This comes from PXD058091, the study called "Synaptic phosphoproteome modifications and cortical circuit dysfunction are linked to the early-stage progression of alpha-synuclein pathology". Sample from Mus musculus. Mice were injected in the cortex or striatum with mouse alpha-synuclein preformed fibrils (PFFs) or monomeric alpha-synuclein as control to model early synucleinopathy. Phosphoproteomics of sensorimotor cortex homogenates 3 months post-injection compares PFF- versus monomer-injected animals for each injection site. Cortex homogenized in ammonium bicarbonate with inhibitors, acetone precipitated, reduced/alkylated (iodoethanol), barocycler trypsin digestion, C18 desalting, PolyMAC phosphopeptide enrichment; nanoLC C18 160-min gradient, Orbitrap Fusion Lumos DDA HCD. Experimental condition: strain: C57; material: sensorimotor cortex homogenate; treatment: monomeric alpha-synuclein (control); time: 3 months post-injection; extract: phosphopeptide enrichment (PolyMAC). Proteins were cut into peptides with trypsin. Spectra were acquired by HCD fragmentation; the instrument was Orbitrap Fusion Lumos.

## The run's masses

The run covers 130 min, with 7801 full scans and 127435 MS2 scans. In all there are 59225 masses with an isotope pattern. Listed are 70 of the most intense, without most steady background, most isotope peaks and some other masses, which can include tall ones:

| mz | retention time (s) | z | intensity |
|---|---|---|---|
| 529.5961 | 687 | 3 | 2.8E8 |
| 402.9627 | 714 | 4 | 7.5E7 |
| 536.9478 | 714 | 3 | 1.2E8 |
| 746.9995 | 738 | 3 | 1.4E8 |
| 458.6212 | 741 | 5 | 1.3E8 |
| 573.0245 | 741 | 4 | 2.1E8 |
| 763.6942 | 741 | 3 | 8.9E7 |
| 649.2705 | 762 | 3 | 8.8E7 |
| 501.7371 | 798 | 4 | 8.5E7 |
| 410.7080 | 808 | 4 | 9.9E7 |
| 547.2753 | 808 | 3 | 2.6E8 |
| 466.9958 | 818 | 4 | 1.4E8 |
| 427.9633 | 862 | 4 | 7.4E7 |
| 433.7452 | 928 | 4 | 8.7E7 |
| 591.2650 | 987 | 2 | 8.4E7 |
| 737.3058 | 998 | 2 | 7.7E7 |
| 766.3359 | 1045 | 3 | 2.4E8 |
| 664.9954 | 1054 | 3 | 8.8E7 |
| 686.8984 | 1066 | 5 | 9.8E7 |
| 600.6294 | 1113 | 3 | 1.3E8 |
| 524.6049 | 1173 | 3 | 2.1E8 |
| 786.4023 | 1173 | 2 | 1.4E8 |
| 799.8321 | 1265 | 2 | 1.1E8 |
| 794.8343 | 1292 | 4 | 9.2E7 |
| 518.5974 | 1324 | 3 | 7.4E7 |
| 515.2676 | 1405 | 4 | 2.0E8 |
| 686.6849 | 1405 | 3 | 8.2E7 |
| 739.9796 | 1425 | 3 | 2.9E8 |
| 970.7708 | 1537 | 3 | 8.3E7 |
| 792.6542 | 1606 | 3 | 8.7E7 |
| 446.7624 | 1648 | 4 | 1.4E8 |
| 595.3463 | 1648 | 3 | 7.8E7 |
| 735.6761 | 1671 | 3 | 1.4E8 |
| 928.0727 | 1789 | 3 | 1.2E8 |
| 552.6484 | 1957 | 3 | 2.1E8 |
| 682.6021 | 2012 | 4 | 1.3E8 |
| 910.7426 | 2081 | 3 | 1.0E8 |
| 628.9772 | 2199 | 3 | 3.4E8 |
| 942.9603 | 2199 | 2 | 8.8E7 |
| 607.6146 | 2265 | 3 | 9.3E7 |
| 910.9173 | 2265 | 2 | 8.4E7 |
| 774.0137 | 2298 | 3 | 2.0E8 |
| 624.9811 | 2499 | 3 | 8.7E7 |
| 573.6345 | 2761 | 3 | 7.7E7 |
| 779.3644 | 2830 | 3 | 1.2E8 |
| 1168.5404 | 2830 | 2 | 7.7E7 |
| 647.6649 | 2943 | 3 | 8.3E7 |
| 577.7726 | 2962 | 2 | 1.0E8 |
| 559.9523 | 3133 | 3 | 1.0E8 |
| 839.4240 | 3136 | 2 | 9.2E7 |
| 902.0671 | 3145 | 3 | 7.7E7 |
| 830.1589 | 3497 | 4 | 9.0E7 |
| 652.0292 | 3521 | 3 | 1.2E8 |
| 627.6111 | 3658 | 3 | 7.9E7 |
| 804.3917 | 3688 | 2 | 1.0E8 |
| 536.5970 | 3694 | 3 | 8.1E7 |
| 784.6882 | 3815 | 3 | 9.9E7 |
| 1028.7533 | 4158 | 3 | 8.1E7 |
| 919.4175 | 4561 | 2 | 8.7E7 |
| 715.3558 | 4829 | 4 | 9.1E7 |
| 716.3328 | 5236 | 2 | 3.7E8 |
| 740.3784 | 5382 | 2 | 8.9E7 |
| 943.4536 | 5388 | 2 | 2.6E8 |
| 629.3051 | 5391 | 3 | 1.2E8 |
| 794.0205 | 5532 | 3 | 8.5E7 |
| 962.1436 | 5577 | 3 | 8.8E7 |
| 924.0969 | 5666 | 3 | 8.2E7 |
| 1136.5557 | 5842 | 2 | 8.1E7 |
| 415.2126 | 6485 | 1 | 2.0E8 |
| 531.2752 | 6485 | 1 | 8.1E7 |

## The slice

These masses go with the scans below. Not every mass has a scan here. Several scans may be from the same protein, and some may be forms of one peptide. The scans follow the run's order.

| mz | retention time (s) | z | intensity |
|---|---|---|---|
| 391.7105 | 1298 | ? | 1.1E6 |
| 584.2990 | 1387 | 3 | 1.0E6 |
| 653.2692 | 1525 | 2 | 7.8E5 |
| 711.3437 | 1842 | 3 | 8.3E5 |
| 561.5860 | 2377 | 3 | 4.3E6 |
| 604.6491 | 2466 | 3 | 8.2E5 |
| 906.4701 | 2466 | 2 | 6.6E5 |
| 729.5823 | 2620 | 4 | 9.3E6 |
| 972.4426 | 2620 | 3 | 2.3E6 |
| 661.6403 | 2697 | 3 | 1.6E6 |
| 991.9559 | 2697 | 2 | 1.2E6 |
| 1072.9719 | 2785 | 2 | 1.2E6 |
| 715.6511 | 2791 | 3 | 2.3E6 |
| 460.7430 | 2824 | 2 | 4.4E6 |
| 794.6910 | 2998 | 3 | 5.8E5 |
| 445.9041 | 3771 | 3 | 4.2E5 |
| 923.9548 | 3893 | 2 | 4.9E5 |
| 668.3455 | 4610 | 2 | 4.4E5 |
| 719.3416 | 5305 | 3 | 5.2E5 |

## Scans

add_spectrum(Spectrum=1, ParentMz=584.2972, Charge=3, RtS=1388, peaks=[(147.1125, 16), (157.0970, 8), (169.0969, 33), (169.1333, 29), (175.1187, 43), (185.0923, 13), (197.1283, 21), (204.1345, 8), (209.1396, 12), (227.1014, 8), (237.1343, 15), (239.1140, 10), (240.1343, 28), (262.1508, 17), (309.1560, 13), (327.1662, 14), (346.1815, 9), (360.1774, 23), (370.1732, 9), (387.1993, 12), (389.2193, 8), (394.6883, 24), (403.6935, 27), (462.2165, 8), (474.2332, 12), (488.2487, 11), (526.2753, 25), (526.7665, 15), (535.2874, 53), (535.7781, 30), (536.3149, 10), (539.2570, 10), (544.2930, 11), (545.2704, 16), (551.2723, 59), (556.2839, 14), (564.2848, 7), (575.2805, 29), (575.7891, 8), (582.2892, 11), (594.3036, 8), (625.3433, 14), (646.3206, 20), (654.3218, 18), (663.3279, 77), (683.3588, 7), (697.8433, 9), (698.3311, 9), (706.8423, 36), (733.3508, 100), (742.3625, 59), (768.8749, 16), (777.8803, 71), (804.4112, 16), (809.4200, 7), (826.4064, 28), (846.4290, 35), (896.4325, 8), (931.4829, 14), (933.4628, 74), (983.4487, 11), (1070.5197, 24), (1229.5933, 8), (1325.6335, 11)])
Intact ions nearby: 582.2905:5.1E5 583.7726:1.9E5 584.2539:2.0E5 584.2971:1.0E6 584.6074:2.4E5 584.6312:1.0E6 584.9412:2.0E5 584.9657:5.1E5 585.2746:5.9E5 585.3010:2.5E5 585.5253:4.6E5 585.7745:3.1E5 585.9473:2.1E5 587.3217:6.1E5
Annotated peaks:
SP-CO internal	157.10
PA internal	169.10
a2	169.13
y1	175.12
SP internal	185.09
b2	197.13
PAA internal	240.13
PAAS internal	327.17
y3-NH3	370.17
y3	387.20
y4	488.25
y10-H2O++	526.77
y17+++	551.27
y5	575.28
y6	646.32
y13-H2O++	654.32
y13++	663.33
y14-H2O++	697.84
y14-NH3++	698.33
y14++	706.84
y7	733.35
y15++	742.36
y16-H2O++	768.87
y16++	777.88
y17++	826.41
y8	846.43
y9	933.46
y10	1070.52
y13	1325.63
Proposed peptides:
- VPAASPSAHSISASTPDR, probability 99%
Protein: Serine/threonine-protein kinase MARK1 (Mark1, Q8VHJ5)

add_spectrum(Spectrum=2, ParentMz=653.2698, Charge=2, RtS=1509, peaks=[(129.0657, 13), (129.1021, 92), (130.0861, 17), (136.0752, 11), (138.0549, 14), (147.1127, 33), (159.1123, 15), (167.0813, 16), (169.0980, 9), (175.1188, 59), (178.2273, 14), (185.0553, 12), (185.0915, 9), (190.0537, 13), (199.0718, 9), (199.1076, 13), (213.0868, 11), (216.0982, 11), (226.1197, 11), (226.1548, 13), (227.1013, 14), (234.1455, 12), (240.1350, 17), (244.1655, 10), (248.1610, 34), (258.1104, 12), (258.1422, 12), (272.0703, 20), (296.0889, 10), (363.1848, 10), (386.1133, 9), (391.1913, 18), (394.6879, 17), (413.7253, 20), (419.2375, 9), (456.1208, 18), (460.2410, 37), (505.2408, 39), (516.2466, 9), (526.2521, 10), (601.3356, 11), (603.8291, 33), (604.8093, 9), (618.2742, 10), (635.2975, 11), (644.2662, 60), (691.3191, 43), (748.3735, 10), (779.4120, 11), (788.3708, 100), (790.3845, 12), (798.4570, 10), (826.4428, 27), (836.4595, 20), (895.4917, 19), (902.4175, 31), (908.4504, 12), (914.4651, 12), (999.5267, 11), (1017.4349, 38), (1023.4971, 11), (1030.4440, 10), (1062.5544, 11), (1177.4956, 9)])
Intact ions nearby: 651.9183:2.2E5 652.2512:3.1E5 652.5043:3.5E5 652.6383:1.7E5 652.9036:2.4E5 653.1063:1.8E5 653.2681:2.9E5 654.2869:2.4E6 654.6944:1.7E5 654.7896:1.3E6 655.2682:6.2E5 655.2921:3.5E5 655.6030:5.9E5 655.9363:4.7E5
Annotated peaks:
y1	175.12
b2-NH3	272.07
b3-H2O	386.11
y3	391.19
y6++	394.69
y4	505.24
parent-H2O++	644.27
y5	691.32
y6	788.37
y7	902.42
y8	1017.43
Proposed peptides:
- QC[+57.0215]DNPWNTDR, probability 99%
Protein: Sodium- and chloride-dependent GABA transporter 1 (Slc6a1, P31648)

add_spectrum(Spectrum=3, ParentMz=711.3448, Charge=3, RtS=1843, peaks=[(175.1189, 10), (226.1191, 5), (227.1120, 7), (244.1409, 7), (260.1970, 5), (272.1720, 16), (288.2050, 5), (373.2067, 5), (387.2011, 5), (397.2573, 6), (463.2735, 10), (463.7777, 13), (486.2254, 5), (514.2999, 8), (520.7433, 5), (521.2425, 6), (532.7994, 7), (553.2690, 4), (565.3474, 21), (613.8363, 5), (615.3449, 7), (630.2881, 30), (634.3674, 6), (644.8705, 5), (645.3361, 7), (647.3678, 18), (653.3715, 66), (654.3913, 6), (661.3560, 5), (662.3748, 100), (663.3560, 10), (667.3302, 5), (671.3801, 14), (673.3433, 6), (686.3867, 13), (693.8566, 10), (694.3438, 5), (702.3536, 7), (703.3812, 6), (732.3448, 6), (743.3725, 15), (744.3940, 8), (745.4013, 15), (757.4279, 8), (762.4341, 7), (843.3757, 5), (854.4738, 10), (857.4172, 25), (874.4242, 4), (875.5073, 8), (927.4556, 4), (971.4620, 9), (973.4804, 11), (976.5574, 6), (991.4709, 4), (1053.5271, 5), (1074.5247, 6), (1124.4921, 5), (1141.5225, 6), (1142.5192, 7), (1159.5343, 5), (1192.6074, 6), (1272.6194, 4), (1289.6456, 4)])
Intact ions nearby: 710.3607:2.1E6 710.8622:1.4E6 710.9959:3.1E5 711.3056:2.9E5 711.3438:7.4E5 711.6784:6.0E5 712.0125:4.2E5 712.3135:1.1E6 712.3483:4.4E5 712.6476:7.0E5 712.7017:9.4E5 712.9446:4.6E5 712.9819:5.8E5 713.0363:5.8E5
Annotated peaks:
b2-NH3	227.11
b2	244.14
y2	260.20
y3	397.26
b9++	486.23
b10-H2O++	520.74
b10-NH3++	521.24
y5	565.35
b6	630.29
y6-H3PO4	634.37
y6	732.34
b7	743.37
y7-H3PO4	762.43
y7-NH3	843.38
b8	857.42
y8-H3PO4	875.51
b9	971.46
y8	973.48
y9-H3PO4	976.56
y9	1074.52
b11-H2O	1141.52
b11-NH3	1142.52
b11	1159.53
b12	1272.62
Proposed peptides:
- SRPSSDLNNSTLQS[+79.9663]PAHLK, probability 99%
Protein: Serine/threonine-protein kinase MARK1 (Mark1, Q8VHJ5)

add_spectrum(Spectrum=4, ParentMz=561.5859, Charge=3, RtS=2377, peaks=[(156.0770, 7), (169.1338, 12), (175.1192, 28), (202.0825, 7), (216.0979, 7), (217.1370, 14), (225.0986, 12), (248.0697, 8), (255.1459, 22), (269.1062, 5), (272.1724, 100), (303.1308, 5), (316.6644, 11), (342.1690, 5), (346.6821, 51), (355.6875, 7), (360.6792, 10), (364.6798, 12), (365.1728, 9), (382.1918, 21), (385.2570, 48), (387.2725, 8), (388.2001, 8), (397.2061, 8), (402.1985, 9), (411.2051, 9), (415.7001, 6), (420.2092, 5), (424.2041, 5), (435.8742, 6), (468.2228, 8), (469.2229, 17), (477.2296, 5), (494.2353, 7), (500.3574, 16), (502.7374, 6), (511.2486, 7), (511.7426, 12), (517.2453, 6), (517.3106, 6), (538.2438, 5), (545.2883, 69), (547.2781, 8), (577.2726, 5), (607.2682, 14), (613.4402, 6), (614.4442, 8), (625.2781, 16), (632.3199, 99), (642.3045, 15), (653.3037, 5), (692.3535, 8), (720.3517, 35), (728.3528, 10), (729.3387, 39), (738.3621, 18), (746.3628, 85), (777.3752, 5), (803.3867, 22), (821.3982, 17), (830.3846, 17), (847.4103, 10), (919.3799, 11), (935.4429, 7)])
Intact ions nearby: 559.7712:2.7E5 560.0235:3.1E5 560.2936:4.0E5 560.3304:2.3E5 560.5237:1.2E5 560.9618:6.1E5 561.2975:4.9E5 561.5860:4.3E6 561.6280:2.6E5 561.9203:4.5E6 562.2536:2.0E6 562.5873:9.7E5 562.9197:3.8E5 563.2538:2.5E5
Annotated peaks:
y1	175.12
NS internal	202.08
TN internal	216.10
a2	217.14
HS internal	225.10
SC[+57.0215] internal	248.07
y2-NH3	255.15
MH internal	269.11
y2	272.17
TNS internal	303.13
y5++	316.66
y6-H2O++	364.68
y6-NH3++	365.17
b3	382.19
y3	385.26
y7-NH3++	415.70
b8-H3PO4++	420.21
b4	469.22
b9-H3PO4++	477.23
b5-H2O	538.24
y4	545.29
b6-H3PO4	625.28
y5	632.32
y6-H2O	728.35
y6-NH3	729.34
b7-H3PO4	738.36
y6	746.36
y7-NH3	830.38
y7	847.41
b8-H2O	919.38
Proposed peptides:
- LMHSSS[+79.9663]LTNSC[+57.0215]IPR, probability 50%
- LMHSS[+79.9663]SLTNSC[+57.0215]IPR, probability 45%
The doubt is over which residue is modified.
Protein: Phosphodiesterase (Pde4d, E9PVU7)

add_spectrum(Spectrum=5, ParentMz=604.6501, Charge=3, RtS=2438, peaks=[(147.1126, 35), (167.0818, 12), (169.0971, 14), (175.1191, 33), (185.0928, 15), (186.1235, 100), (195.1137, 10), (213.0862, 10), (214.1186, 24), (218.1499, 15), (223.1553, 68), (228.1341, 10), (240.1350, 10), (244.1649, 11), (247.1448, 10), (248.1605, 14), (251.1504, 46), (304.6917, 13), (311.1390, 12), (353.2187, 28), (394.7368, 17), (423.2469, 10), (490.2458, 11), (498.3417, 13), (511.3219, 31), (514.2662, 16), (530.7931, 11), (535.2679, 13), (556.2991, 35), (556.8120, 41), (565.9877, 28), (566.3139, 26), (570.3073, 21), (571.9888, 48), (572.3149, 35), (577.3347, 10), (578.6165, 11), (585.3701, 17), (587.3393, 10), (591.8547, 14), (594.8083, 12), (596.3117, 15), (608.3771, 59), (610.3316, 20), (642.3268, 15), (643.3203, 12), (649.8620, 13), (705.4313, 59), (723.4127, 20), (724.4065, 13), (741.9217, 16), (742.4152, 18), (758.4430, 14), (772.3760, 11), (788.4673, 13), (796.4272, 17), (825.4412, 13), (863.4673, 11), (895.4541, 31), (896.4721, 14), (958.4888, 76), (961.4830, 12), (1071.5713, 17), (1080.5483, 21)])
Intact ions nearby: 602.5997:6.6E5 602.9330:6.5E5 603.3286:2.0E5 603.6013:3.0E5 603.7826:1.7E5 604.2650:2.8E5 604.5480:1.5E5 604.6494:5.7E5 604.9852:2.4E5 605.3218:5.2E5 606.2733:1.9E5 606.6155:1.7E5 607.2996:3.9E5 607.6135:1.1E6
Annotated peaks:
y1	147.11
a2	186.12
b2	214.12
y2	218.15
y6++	304.69
y7++	353.22
y8-H3PO4++	394.74
y5	511.32
b5	514.27
parent-H3PO4+++	571.99
y6	608.38
y7	705.43
b7	724.41
y8-H3PO4	788.47
b8	825.44
Proposed peptides:
- NVGKDPLTTT[+79.9663]PPPPVAK, probability 95%
Protein: Arf-GAP with SH3 domain, ANK repeat and PH domain-containing protein 2 (Asap2, Q7SIG6)

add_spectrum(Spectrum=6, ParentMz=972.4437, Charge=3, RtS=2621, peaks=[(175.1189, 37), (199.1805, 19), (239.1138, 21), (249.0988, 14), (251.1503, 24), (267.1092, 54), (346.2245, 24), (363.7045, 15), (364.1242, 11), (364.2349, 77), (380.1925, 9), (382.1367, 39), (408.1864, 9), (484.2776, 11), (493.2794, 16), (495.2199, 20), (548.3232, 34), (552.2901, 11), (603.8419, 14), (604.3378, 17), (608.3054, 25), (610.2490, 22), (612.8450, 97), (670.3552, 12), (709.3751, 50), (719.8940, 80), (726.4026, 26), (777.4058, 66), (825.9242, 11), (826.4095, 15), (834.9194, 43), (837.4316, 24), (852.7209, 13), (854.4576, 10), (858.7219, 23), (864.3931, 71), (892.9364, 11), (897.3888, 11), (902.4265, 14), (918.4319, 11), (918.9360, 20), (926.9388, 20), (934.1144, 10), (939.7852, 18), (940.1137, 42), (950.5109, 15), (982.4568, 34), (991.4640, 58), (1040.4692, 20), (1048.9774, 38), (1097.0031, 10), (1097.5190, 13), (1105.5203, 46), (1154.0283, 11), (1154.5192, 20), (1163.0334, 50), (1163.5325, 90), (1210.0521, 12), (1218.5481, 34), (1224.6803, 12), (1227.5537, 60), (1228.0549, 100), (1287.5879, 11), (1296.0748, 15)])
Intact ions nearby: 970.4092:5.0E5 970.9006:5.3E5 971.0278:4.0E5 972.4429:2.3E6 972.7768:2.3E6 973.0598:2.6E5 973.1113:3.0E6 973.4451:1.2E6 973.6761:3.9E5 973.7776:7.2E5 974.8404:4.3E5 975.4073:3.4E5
Annotated peaks:
y1	175.12
a2	199.18
HE-CO internal	239.11
HE-H2O internal	249.10
LH internal	251.15
HE internal	267.11
b3-H2O	346.22
y6++	363.70
HED-H2O internal	364.12
b3	364.23
LHE internal	380.19
HED internal	382.14
y8++	484.28
b4	493.28
LHED internal	495.22
y9++	548.32
PSPNR internal	552.29
y10-H2O++	603.84
y10-NH3++	604.34
b5	608.31
y10++	612.85
y11++	670.36
y6-NH3	709.38
y12++	719.89
y6	726.40
y13++	777.41
y14-NH3++	826.41
y14++	834.92
y7-NH3	837.43
y7	854.46
y16-H3PO4++	926.94
parent-H3PO4+++	939.79
parent-H3PO4+++ isotope	940.11
y8-NH3	950.51
y17-H3PO4++	991.46
y18-H3PO4++	1048.98
y19-H3PO4++	1105.52
y19++	1154.52
y20-H3PO4++	1163.03
y20-H3PO4++ isotope	1163.53
y10	1224.68
y21-H3PO4++	1227.55
y21-H3PO4++ isotope	1228.05
y22-H3PO4++	1296.07
Proposed peptides:
- LLHEDLDES[+79.9663]DDDVDEKLQPSPNRR, probability 99%
Protein: Arf-GAP with SH3 domain, ANK repeat and PH domain-containing protein 2 (Asap2, Q7SIG6)

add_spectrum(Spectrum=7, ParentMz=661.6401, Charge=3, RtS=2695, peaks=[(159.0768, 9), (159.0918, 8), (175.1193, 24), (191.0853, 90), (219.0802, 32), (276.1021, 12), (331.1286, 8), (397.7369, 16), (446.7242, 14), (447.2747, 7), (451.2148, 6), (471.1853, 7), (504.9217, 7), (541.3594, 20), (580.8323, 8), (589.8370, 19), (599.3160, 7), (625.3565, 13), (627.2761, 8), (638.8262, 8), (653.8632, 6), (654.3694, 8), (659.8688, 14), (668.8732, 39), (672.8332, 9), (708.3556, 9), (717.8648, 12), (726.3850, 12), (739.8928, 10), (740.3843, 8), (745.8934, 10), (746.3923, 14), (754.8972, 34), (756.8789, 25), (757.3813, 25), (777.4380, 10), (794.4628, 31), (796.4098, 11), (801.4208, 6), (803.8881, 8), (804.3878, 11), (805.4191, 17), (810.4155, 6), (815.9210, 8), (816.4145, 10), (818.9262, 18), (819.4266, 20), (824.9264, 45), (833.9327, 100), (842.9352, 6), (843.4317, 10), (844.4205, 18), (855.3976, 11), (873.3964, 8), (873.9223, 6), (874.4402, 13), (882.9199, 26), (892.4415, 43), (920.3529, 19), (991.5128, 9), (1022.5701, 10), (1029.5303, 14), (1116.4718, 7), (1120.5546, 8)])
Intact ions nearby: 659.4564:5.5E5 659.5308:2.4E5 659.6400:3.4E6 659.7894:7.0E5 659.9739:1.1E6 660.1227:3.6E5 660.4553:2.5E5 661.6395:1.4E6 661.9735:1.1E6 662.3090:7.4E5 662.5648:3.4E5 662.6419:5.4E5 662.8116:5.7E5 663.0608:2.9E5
Annotated peaks:
GT internal	159.08
y1	175.12
a2	191.09
b2	219.08
b3	276.10
GTGD internal	331.13
y7-H3PO4++	397.74
y7++	446.72
y8-H3PO4++	447.27
y4	541.36
y11-H3PO4++	589.84
y12-H3PO4++	625.36
y11++	638.83
y13-H3PO4++	668.87
y5	708.36
y13++	717.86
y14-H3PO4++	726.39
y15-H3PO4++	754.90
y7-H3PO4	794.46
y15++	803.89
y15++ isotope	804.39
y16-H3PO4++	805.42
y17-H3PO4++	833.93
y17-H2O++	873.92
y7-H2O	874.44
y17++	882.92
y7	892.44
y8	991.51
y9-H3PO4	1022.57
y9	1120.55
Proposed peptides:
- SMGTGDSAGVEVPSS[+79.9663]PLRR, probability 95%
- SMGTGDSAGVEVPS[+79.9663]SPLRR, probability 5%
The doubt is over which residue is modified.
Protein: Zinc finger C3HC-type protein 1 (Zc3hc1, Q80YV2)

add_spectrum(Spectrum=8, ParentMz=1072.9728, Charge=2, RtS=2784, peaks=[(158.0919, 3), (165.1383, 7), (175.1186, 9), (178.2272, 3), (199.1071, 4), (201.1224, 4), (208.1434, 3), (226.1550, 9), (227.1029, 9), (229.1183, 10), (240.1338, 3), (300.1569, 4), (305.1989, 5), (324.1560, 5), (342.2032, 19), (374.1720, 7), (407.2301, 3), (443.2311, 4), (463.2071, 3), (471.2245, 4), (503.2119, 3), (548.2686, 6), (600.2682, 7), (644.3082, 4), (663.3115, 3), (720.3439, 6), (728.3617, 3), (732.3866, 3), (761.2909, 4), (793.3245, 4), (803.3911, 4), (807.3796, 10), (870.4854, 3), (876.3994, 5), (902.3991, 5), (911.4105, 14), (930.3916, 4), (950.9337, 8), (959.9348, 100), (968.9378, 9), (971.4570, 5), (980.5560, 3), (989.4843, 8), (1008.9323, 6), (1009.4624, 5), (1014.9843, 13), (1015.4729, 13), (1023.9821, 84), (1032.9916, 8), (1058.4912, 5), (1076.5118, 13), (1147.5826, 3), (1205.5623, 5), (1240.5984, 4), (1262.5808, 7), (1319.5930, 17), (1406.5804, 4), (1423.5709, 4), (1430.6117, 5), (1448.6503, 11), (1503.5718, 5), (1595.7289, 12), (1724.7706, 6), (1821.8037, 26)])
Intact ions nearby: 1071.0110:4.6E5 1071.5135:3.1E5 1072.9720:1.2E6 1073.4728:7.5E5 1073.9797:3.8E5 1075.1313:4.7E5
Annotated peaks:
y1-NH3	158.09
y1	175.12
PE-CO internal	199.11
SL internal	201.12
b2-H2O	208.14
b2	226.16
PE internal	227.10
b3-H2O	305.20
PPE internal	324.16
PEF internal	374.17
y3	463.21
PPEF internal	471.22
PEFE internal	503.21
PPEFE internal	600.27
y6	720.34
b6	728.36
y7	807.38
y8-H3PO4	876.40
y17-H3PO4++	911.41
y18-H3PO4++	959.93
b9	971.46
y9-H3PO4	989.48
y18++	1008.93
parent-H3PO4++	1023.98
b10	1058.49
y10-H3PO4	1076.51
y11-H3PO4	1205.56
b12-H3PO4	1240.60
y12-H3PO4	1262.58
y13-H3PO4	1319.59
y14-H3PO4	1448.65
y15-H3PO4	1595.73
y16-H3PO4	1724.77
y17-H3PO4	1821.80
Proposed peptides:
- KPPEFEGGESLS[+79.9663]SGSLC[+57.0215]QR, probability 95%
Protein: Serine/threonine-protein kinase MARK1 (Mark1, Q8VHJ5)

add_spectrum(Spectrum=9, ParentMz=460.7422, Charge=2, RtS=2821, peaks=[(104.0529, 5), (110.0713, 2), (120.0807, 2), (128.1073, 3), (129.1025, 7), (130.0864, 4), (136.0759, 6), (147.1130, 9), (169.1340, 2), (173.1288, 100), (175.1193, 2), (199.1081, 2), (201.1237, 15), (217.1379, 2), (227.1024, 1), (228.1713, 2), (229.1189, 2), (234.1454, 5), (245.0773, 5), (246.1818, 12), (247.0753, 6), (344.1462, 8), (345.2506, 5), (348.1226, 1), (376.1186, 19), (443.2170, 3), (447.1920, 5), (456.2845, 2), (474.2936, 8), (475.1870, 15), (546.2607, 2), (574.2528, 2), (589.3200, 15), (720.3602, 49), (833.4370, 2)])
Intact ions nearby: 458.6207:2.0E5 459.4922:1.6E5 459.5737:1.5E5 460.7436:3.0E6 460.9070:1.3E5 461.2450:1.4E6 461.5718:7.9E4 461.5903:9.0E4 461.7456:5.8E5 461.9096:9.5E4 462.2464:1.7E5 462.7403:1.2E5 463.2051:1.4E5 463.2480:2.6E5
Annotated peaks:
M immonium	104.05
y1-H2O	129.10
y1-NH3	130.09
y1	147.11
a2	173.13
b2	201.12
y2-H2O	228.17
EV internal	229.12
DE internal	245.08
y2	246.18
MD internal	247.08
DEV internal	344.15
y3	345.25
MDE internal	376.12
DEVV internal	443.22
b4	447.19
y4-H2O	456.28
y4	474.29
MDEV internal	475.19
y5	589.32
y6	720.36
y7	833.44
Proposed peptides:
- SLMDEVVK, probability 99%
Protein: Phosphoglycerate kinase 1 (Pgk1, P09411)

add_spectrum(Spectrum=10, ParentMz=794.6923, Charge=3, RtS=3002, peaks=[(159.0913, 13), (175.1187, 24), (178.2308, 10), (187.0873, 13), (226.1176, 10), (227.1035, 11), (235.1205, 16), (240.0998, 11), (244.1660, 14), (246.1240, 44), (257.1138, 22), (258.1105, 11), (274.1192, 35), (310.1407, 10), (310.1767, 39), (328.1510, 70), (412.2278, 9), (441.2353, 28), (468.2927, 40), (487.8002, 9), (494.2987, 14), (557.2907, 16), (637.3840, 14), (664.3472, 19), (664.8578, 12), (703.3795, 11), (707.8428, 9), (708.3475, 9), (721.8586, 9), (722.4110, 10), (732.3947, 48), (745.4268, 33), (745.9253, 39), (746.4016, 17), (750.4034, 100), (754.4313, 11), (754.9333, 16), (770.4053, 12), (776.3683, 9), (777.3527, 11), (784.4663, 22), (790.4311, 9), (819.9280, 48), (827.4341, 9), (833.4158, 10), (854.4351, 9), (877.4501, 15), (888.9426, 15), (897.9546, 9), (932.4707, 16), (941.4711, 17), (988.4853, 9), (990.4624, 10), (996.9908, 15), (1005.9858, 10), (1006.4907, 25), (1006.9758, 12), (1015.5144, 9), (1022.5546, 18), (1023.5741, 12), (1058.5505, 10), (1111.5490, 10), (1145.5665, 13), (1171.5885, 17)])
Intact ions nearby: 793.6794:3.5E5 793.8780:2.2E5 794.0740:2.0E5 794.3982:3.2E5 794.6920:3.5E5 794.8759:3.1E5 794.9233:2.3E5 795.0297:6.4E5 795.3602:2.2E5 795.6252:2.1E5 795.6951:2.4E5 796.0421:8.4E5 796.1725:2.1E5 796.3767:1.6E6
Annotated peaks:
W immonium	159.09
y1	175.12
a2	246.12
b2	274.12
y12++	664.35
y7	703.38
y13++	721.86
y15++	819.93
y16-H3PO4++	854.44
y17-H3PO4++	897.95
y18-H3PO4++	941.47
y18++	990.46
y19-H3PO4++	1005.99
y19-H3PO4++ isotope	1006.49
y11	1171.59
Proposed peptides:
- SWESSS[+79.9663]PVDRPELEAASPTTR, probability 95%
Protein: Zinc finger C3HC-type protein 1 (Zc3hc1, Q80YV2)

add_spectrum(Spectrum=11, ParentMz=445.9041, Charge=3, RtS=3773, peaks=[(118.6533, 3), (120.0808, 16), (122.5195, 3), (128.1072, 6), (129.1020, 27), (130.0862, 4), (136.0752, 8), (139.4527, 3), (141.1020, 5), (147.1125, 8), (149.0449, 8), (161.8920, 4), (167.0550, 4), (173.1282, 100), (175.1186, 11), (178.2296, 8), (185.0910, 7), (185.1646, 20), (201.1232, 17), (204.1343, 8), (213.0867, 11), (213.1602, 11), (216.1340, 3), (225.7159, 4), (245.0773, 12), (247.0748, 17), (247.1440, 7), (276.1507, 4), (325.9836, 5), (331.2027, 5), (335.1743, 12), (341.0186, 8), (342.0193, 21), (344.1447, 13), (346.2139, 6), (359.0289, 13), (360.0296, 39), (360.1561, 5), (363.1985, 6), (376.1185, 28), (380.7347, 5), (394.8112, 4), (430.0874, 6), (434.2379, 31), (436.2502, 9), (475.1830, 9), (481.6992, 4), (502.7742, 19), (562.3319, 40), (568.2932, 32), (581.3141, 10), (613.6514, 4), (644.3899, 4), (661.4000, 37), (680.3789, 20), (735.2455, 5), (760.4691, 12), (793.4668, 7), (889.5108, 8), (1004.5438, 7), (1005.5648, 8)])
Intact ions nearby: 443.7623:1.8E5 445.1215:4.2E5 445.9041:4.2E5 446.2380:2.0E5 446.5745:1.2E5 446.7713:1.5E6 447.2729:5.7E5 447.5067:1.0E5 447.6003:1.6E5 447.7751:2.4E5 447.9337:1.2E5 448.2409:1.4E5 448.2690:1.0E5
Compared with scan 9, the neutral mass is about 415.22 Da heavier. Recurring here: that scan's b2. Moved by the same mass: that scan's y1 to 562.33 (y5 here), y2 to 661.40 (y6 here), y3 to 760.47 (y7 here), y4 to 889.51 (y8 here), y5 to 1004.54 (y9 here).
Annotated peaks:
a2	173.13
y1	175.12
b2	201.12
DE internal	245.08
MD internal	247.07
y6++	331.20
DEV internal	344.14
LMD internal	360.16
y3	363.20
MDE internal	376.12
y7++	380.73
y4	434.24
y8-H2O++	436.25
MDEV internal	475.18
y9++	502.77
y5	562.33
y10++	568.29
y6	661.40
y7	760.47
y8	889.51
y9	1004.54
Proposed peptides:
- SLMDEVVKATSR, probability 99%
Protein: Phosphoglycerate kinase 1 (Pgk1, P09411)
Likely co-fragmented peptide: VLVFVMGK [z=2] - y1 147.11, y2 204.13, b2 213.16, y3 335.17, y5 581.31, y6 680.38, y7 793.47

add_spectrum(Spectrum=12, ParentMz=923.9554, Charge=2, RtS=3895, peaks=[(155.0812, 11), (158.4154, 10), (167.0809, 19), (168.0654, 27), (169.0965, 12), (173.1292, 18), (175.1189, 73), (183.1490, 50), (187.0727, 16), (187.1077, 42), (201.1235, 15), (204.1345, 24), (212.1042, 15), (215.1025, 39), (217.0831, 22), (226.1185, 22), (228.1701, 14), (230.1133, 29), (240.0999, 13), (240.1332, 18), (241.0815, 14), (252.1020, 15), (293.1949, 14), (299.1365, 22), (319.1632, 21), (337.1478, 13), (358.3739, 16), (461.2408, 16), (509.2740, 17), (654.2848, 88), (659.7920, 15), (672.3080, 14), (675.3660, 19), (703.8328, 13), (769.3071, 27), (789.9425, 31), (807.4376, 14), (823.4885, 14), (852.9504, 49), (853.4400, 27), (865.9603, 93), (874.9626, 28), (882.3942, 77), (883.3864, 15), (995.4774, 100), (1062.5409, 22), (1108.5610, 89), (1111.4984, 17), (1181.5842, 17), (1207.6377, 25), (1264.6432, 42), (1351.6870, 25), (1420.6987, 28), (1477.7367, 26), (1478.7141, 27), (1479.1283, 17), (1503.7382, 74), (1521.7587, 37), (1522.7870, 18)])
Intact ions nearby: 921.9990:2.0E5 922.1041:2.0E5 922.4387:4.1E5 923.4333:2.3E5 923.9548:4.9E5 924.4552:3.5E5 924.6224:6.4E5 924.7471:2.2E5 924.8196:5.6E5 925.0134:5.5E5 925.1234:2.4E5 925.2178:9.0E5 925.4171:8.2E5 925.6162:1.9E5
Annotated peaks:
y1	175.12
b2	228.17
y5	654.28
y6	769.31
parent-H3PO4++	874.96
y7	882.39
y8	995.48
y9	1108.56
y10	1207.64
y11	1264.64
y12	1351.69
y13-H3PO4	1420.70
y14-H3PO4	1521.76
Proposed peptides:
- KVTS[+79.9663]SGVLLLDNYSDR, probability 70%
- KVT[+79.9663]SSGVLLLDNYSDR, probability 15%
- KVTSS[+79.9663]GVLLLDNYSDR, probability 10%
The doubt is over which residue is modified.
Protein: Phosphodiesterase (Pde4d, E9PVU7) (or a close relative)

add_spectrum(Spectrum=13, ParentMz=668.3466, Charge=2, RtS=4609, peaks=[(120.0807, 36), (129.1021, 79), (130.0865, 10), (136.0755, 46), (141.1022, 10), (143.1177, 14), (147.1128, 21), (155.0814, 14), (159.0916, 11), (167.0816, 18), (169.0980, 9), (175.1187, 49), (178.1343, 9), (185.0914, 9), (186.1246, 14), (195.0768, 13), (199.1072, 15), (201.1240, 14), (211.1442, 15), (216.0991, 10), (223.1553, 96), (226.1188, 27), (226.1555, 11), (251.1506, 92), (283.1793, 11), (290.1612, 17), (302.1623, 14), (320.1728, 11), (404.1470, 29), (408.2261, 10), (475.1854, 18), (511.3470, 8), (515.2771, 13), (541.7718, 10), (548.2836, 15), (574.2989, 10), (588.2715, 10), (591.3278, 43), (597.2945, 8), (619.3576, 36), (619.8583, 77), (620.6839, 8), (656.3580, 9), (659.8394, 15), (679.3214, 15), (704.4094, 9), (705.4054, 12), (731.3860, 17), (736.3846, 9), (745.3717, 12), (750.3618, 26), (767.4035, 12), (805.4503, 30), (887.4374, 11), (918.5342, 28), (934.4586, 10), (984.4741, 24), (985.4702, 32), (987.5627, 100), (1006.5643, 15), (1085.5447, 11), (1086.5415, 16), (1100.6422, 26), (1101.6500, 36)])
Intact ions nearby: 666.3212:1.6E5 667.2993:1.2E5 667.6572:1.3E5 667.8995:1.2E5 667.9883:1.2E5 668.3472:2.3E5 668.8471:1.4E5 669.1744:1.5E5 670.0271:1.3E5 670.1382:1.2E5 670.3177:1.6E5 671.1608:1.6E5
Annotated peaks:
F immonium	120.08
PA-CO internal	141.10
PA internal	169.10
y1	175.12
LP internal	211.14
a2	223.16
b2	251.15
b3-H3PO4	320.17
y5-NH3	574.30
y5	591.33
parent-H3PO4++	619.36
parent-NH3++	659.84
y6	704.41
b6	745.37
y7	805.45
y8	918.53
y9-H3PO4	987.56
y9	1085.54
y10-H3PO4	1100.64
y10-H3PO4 isotope	1101.65
Proposed peptides:
- HIS[+79.9663]LTLPATFR, probability 99%
Protein: Multivesicular body subunit 12B (Mvb12b, Q6KAU4)

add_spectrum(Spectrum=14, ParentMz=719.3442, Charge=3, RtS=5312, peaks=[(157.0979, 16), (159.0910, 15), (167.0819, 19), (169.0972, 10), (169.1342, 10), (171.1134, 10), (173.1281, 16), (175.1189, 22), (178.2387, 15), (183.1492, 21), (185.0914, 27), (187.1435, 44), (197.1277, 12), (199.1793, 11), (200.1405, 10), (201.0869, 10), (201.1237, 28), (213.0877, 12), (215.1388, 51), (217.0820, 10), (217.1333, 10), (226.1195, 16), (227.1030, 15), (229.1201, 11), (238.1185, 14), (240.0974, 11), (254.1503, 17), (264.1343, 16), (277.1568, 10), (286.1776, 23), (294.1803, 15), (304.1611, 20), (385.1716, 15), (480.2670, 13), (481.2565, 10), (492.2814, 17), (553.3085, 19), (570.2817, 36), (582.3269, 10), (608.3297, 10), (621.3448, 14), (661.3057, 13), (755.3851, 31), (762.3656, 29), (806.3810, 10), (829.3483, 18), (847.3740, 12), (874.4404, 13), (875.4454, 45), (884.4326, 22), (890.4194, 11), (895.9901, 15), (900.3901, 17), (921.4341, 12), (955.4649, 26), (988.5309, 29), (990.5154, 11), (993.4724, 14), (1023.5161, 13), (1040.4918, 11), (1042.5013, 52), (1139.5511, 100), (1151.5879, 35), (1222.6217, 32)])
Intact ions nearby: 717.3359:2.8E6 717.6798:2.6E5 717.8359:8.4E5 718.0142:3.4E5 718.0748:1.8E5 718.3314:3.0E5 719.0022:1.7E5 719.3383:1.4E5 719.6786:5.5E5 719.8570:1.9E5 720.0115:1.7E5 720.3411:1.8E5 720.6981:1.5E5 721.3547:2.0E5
Annotated peaks:
W immonium	159.09
b3-H2O	254.15
y2-NH3	277.16
y2	294.18
PSAE internal	385.17
y3	480.27
y9++	570.28
y4	608.33
y5	755.39
b8-H2O	829.35
b8	847.37
y6	884.43
b9-H2O	900.39
y7	955.46
y8	1042.50
y9	1139.55
Proposed peptides:
- GTLQC[+57.0215]EASAVPSAEFQWFK, probability 99%
Protein: Neurotrimin (Ntm, Q99PJ0)
Likely co-fragmented peptide: TLAYIITELDER [z=2] - y1 175.12, b2 215.14, b3 286.18, y2 304.16, y6 762.37, y7 875.45, y8 988.53

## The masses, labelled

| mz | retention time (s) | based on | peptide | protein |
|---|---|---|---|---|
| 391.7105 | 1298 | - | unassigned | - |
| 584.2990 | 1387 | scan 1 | VPAASPSAHSISASTPDR | Mark1 |
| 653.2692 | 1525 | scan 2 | QC[+57.0215]DNPWNTDR | Slc6a1 |
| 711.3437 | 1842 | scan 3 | SRPSSDLNNSTLQS[+79.9663]PAHLK | Mark1 |
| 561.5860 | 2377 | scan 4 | LMHSSS[+79.9663]LTNSC[+57.0215]IPR (site uncertain) | Pde4d |
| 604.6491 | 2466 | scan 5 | NVGKDPLTTT[+79.9663]PPPPVAK | Asap2 |
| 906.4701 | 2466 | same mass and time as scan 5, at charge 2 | NVGKDPLTTT[+79.9663]PPPPVAK | Asap2 |
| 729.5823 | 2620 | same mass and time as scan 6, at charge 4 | LLHEDLDES[+79.9663]DDDVDEKLQPSPNRR | Asap2 |
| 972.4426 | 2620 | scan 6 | LLHEDLDES[+79.9663]DDDVDEKLQPSPNRR | Asap2 |
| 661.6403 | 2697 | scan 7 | SMGTGDSAGVEVPSS[+79.9663]PLRR (site uncertain) | Zc3hc1 |
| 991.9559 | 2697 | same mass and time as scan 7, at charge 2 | SMGTGDSAGVEVPSS[+79.9663]PLRR (site uncertain) | Zc3hc1 |
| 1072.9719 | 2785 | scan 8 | KPPEFEGGESLS[+79.9663]SGSLC[+57.0215]QR | Mark1 |
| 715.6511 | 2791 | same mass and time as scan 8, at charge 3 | KPPEFEGGESLS[+79.9663]SGSLC[+57.0215]QR | Mark1 |
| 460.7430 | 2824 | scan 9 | SLMDEVVK | Pgk1 |
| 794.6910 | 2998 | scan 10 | SWESSS[+79.9663]PVDRPELEAASPTTR | Zc3hc1 |
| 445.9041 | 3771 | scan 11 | SLMDEVVKATSR | Pgk1 |
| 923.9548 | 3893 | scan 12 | KVTS[+79.9663]SGVLLLDNYSDR (site uncertain) | Pde4d (or a close relative) |
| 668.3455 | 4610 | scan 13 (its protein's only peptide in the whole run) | HIS[+79.9663]LTLPATFR | Mvb12b (rests on one peptide) |
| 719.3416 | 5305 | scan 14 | GTLQC[+57.0215]EASAVPSAEFQWFK | Ntm |

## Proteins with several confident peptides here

- Scans 1, 3 and 8: 3 peptides of Serine/threonine-protein kinase MARK1 (Mark1, Q8VHJ5). These scans cover residues 371-408 and 584-601 of its 795 residues.
- Scans 4 and 12: 2 peptides of Phosphodiesterase (Pde4d, E9PVU7). These scans cover residues 365-378 and 588-603 of its 803 residues. 1 of the peptides could also come from a close relative.
- Scans 5 and 6: 2 peptides of Arf-GAP with SH3 domain, ANK repeat and PH domain-containing protein 2 (Asap2, Q7SIG6). These scans cover residues 696-719 and 794-810 of its 958 residues.
- Scans 7 and 10: 2 peptides of Zinc finger C3HC-type protein 1 (Zc3hc1, Q80YV2). These scans cover residues 353-373 and 380-398 of its 501 residues.
- Scans 9 and 11: 2 peptides of Phosphoglycerate kinase 1 (Pgk1, P09411). These scans cover residues 354-365 of its 417 residues.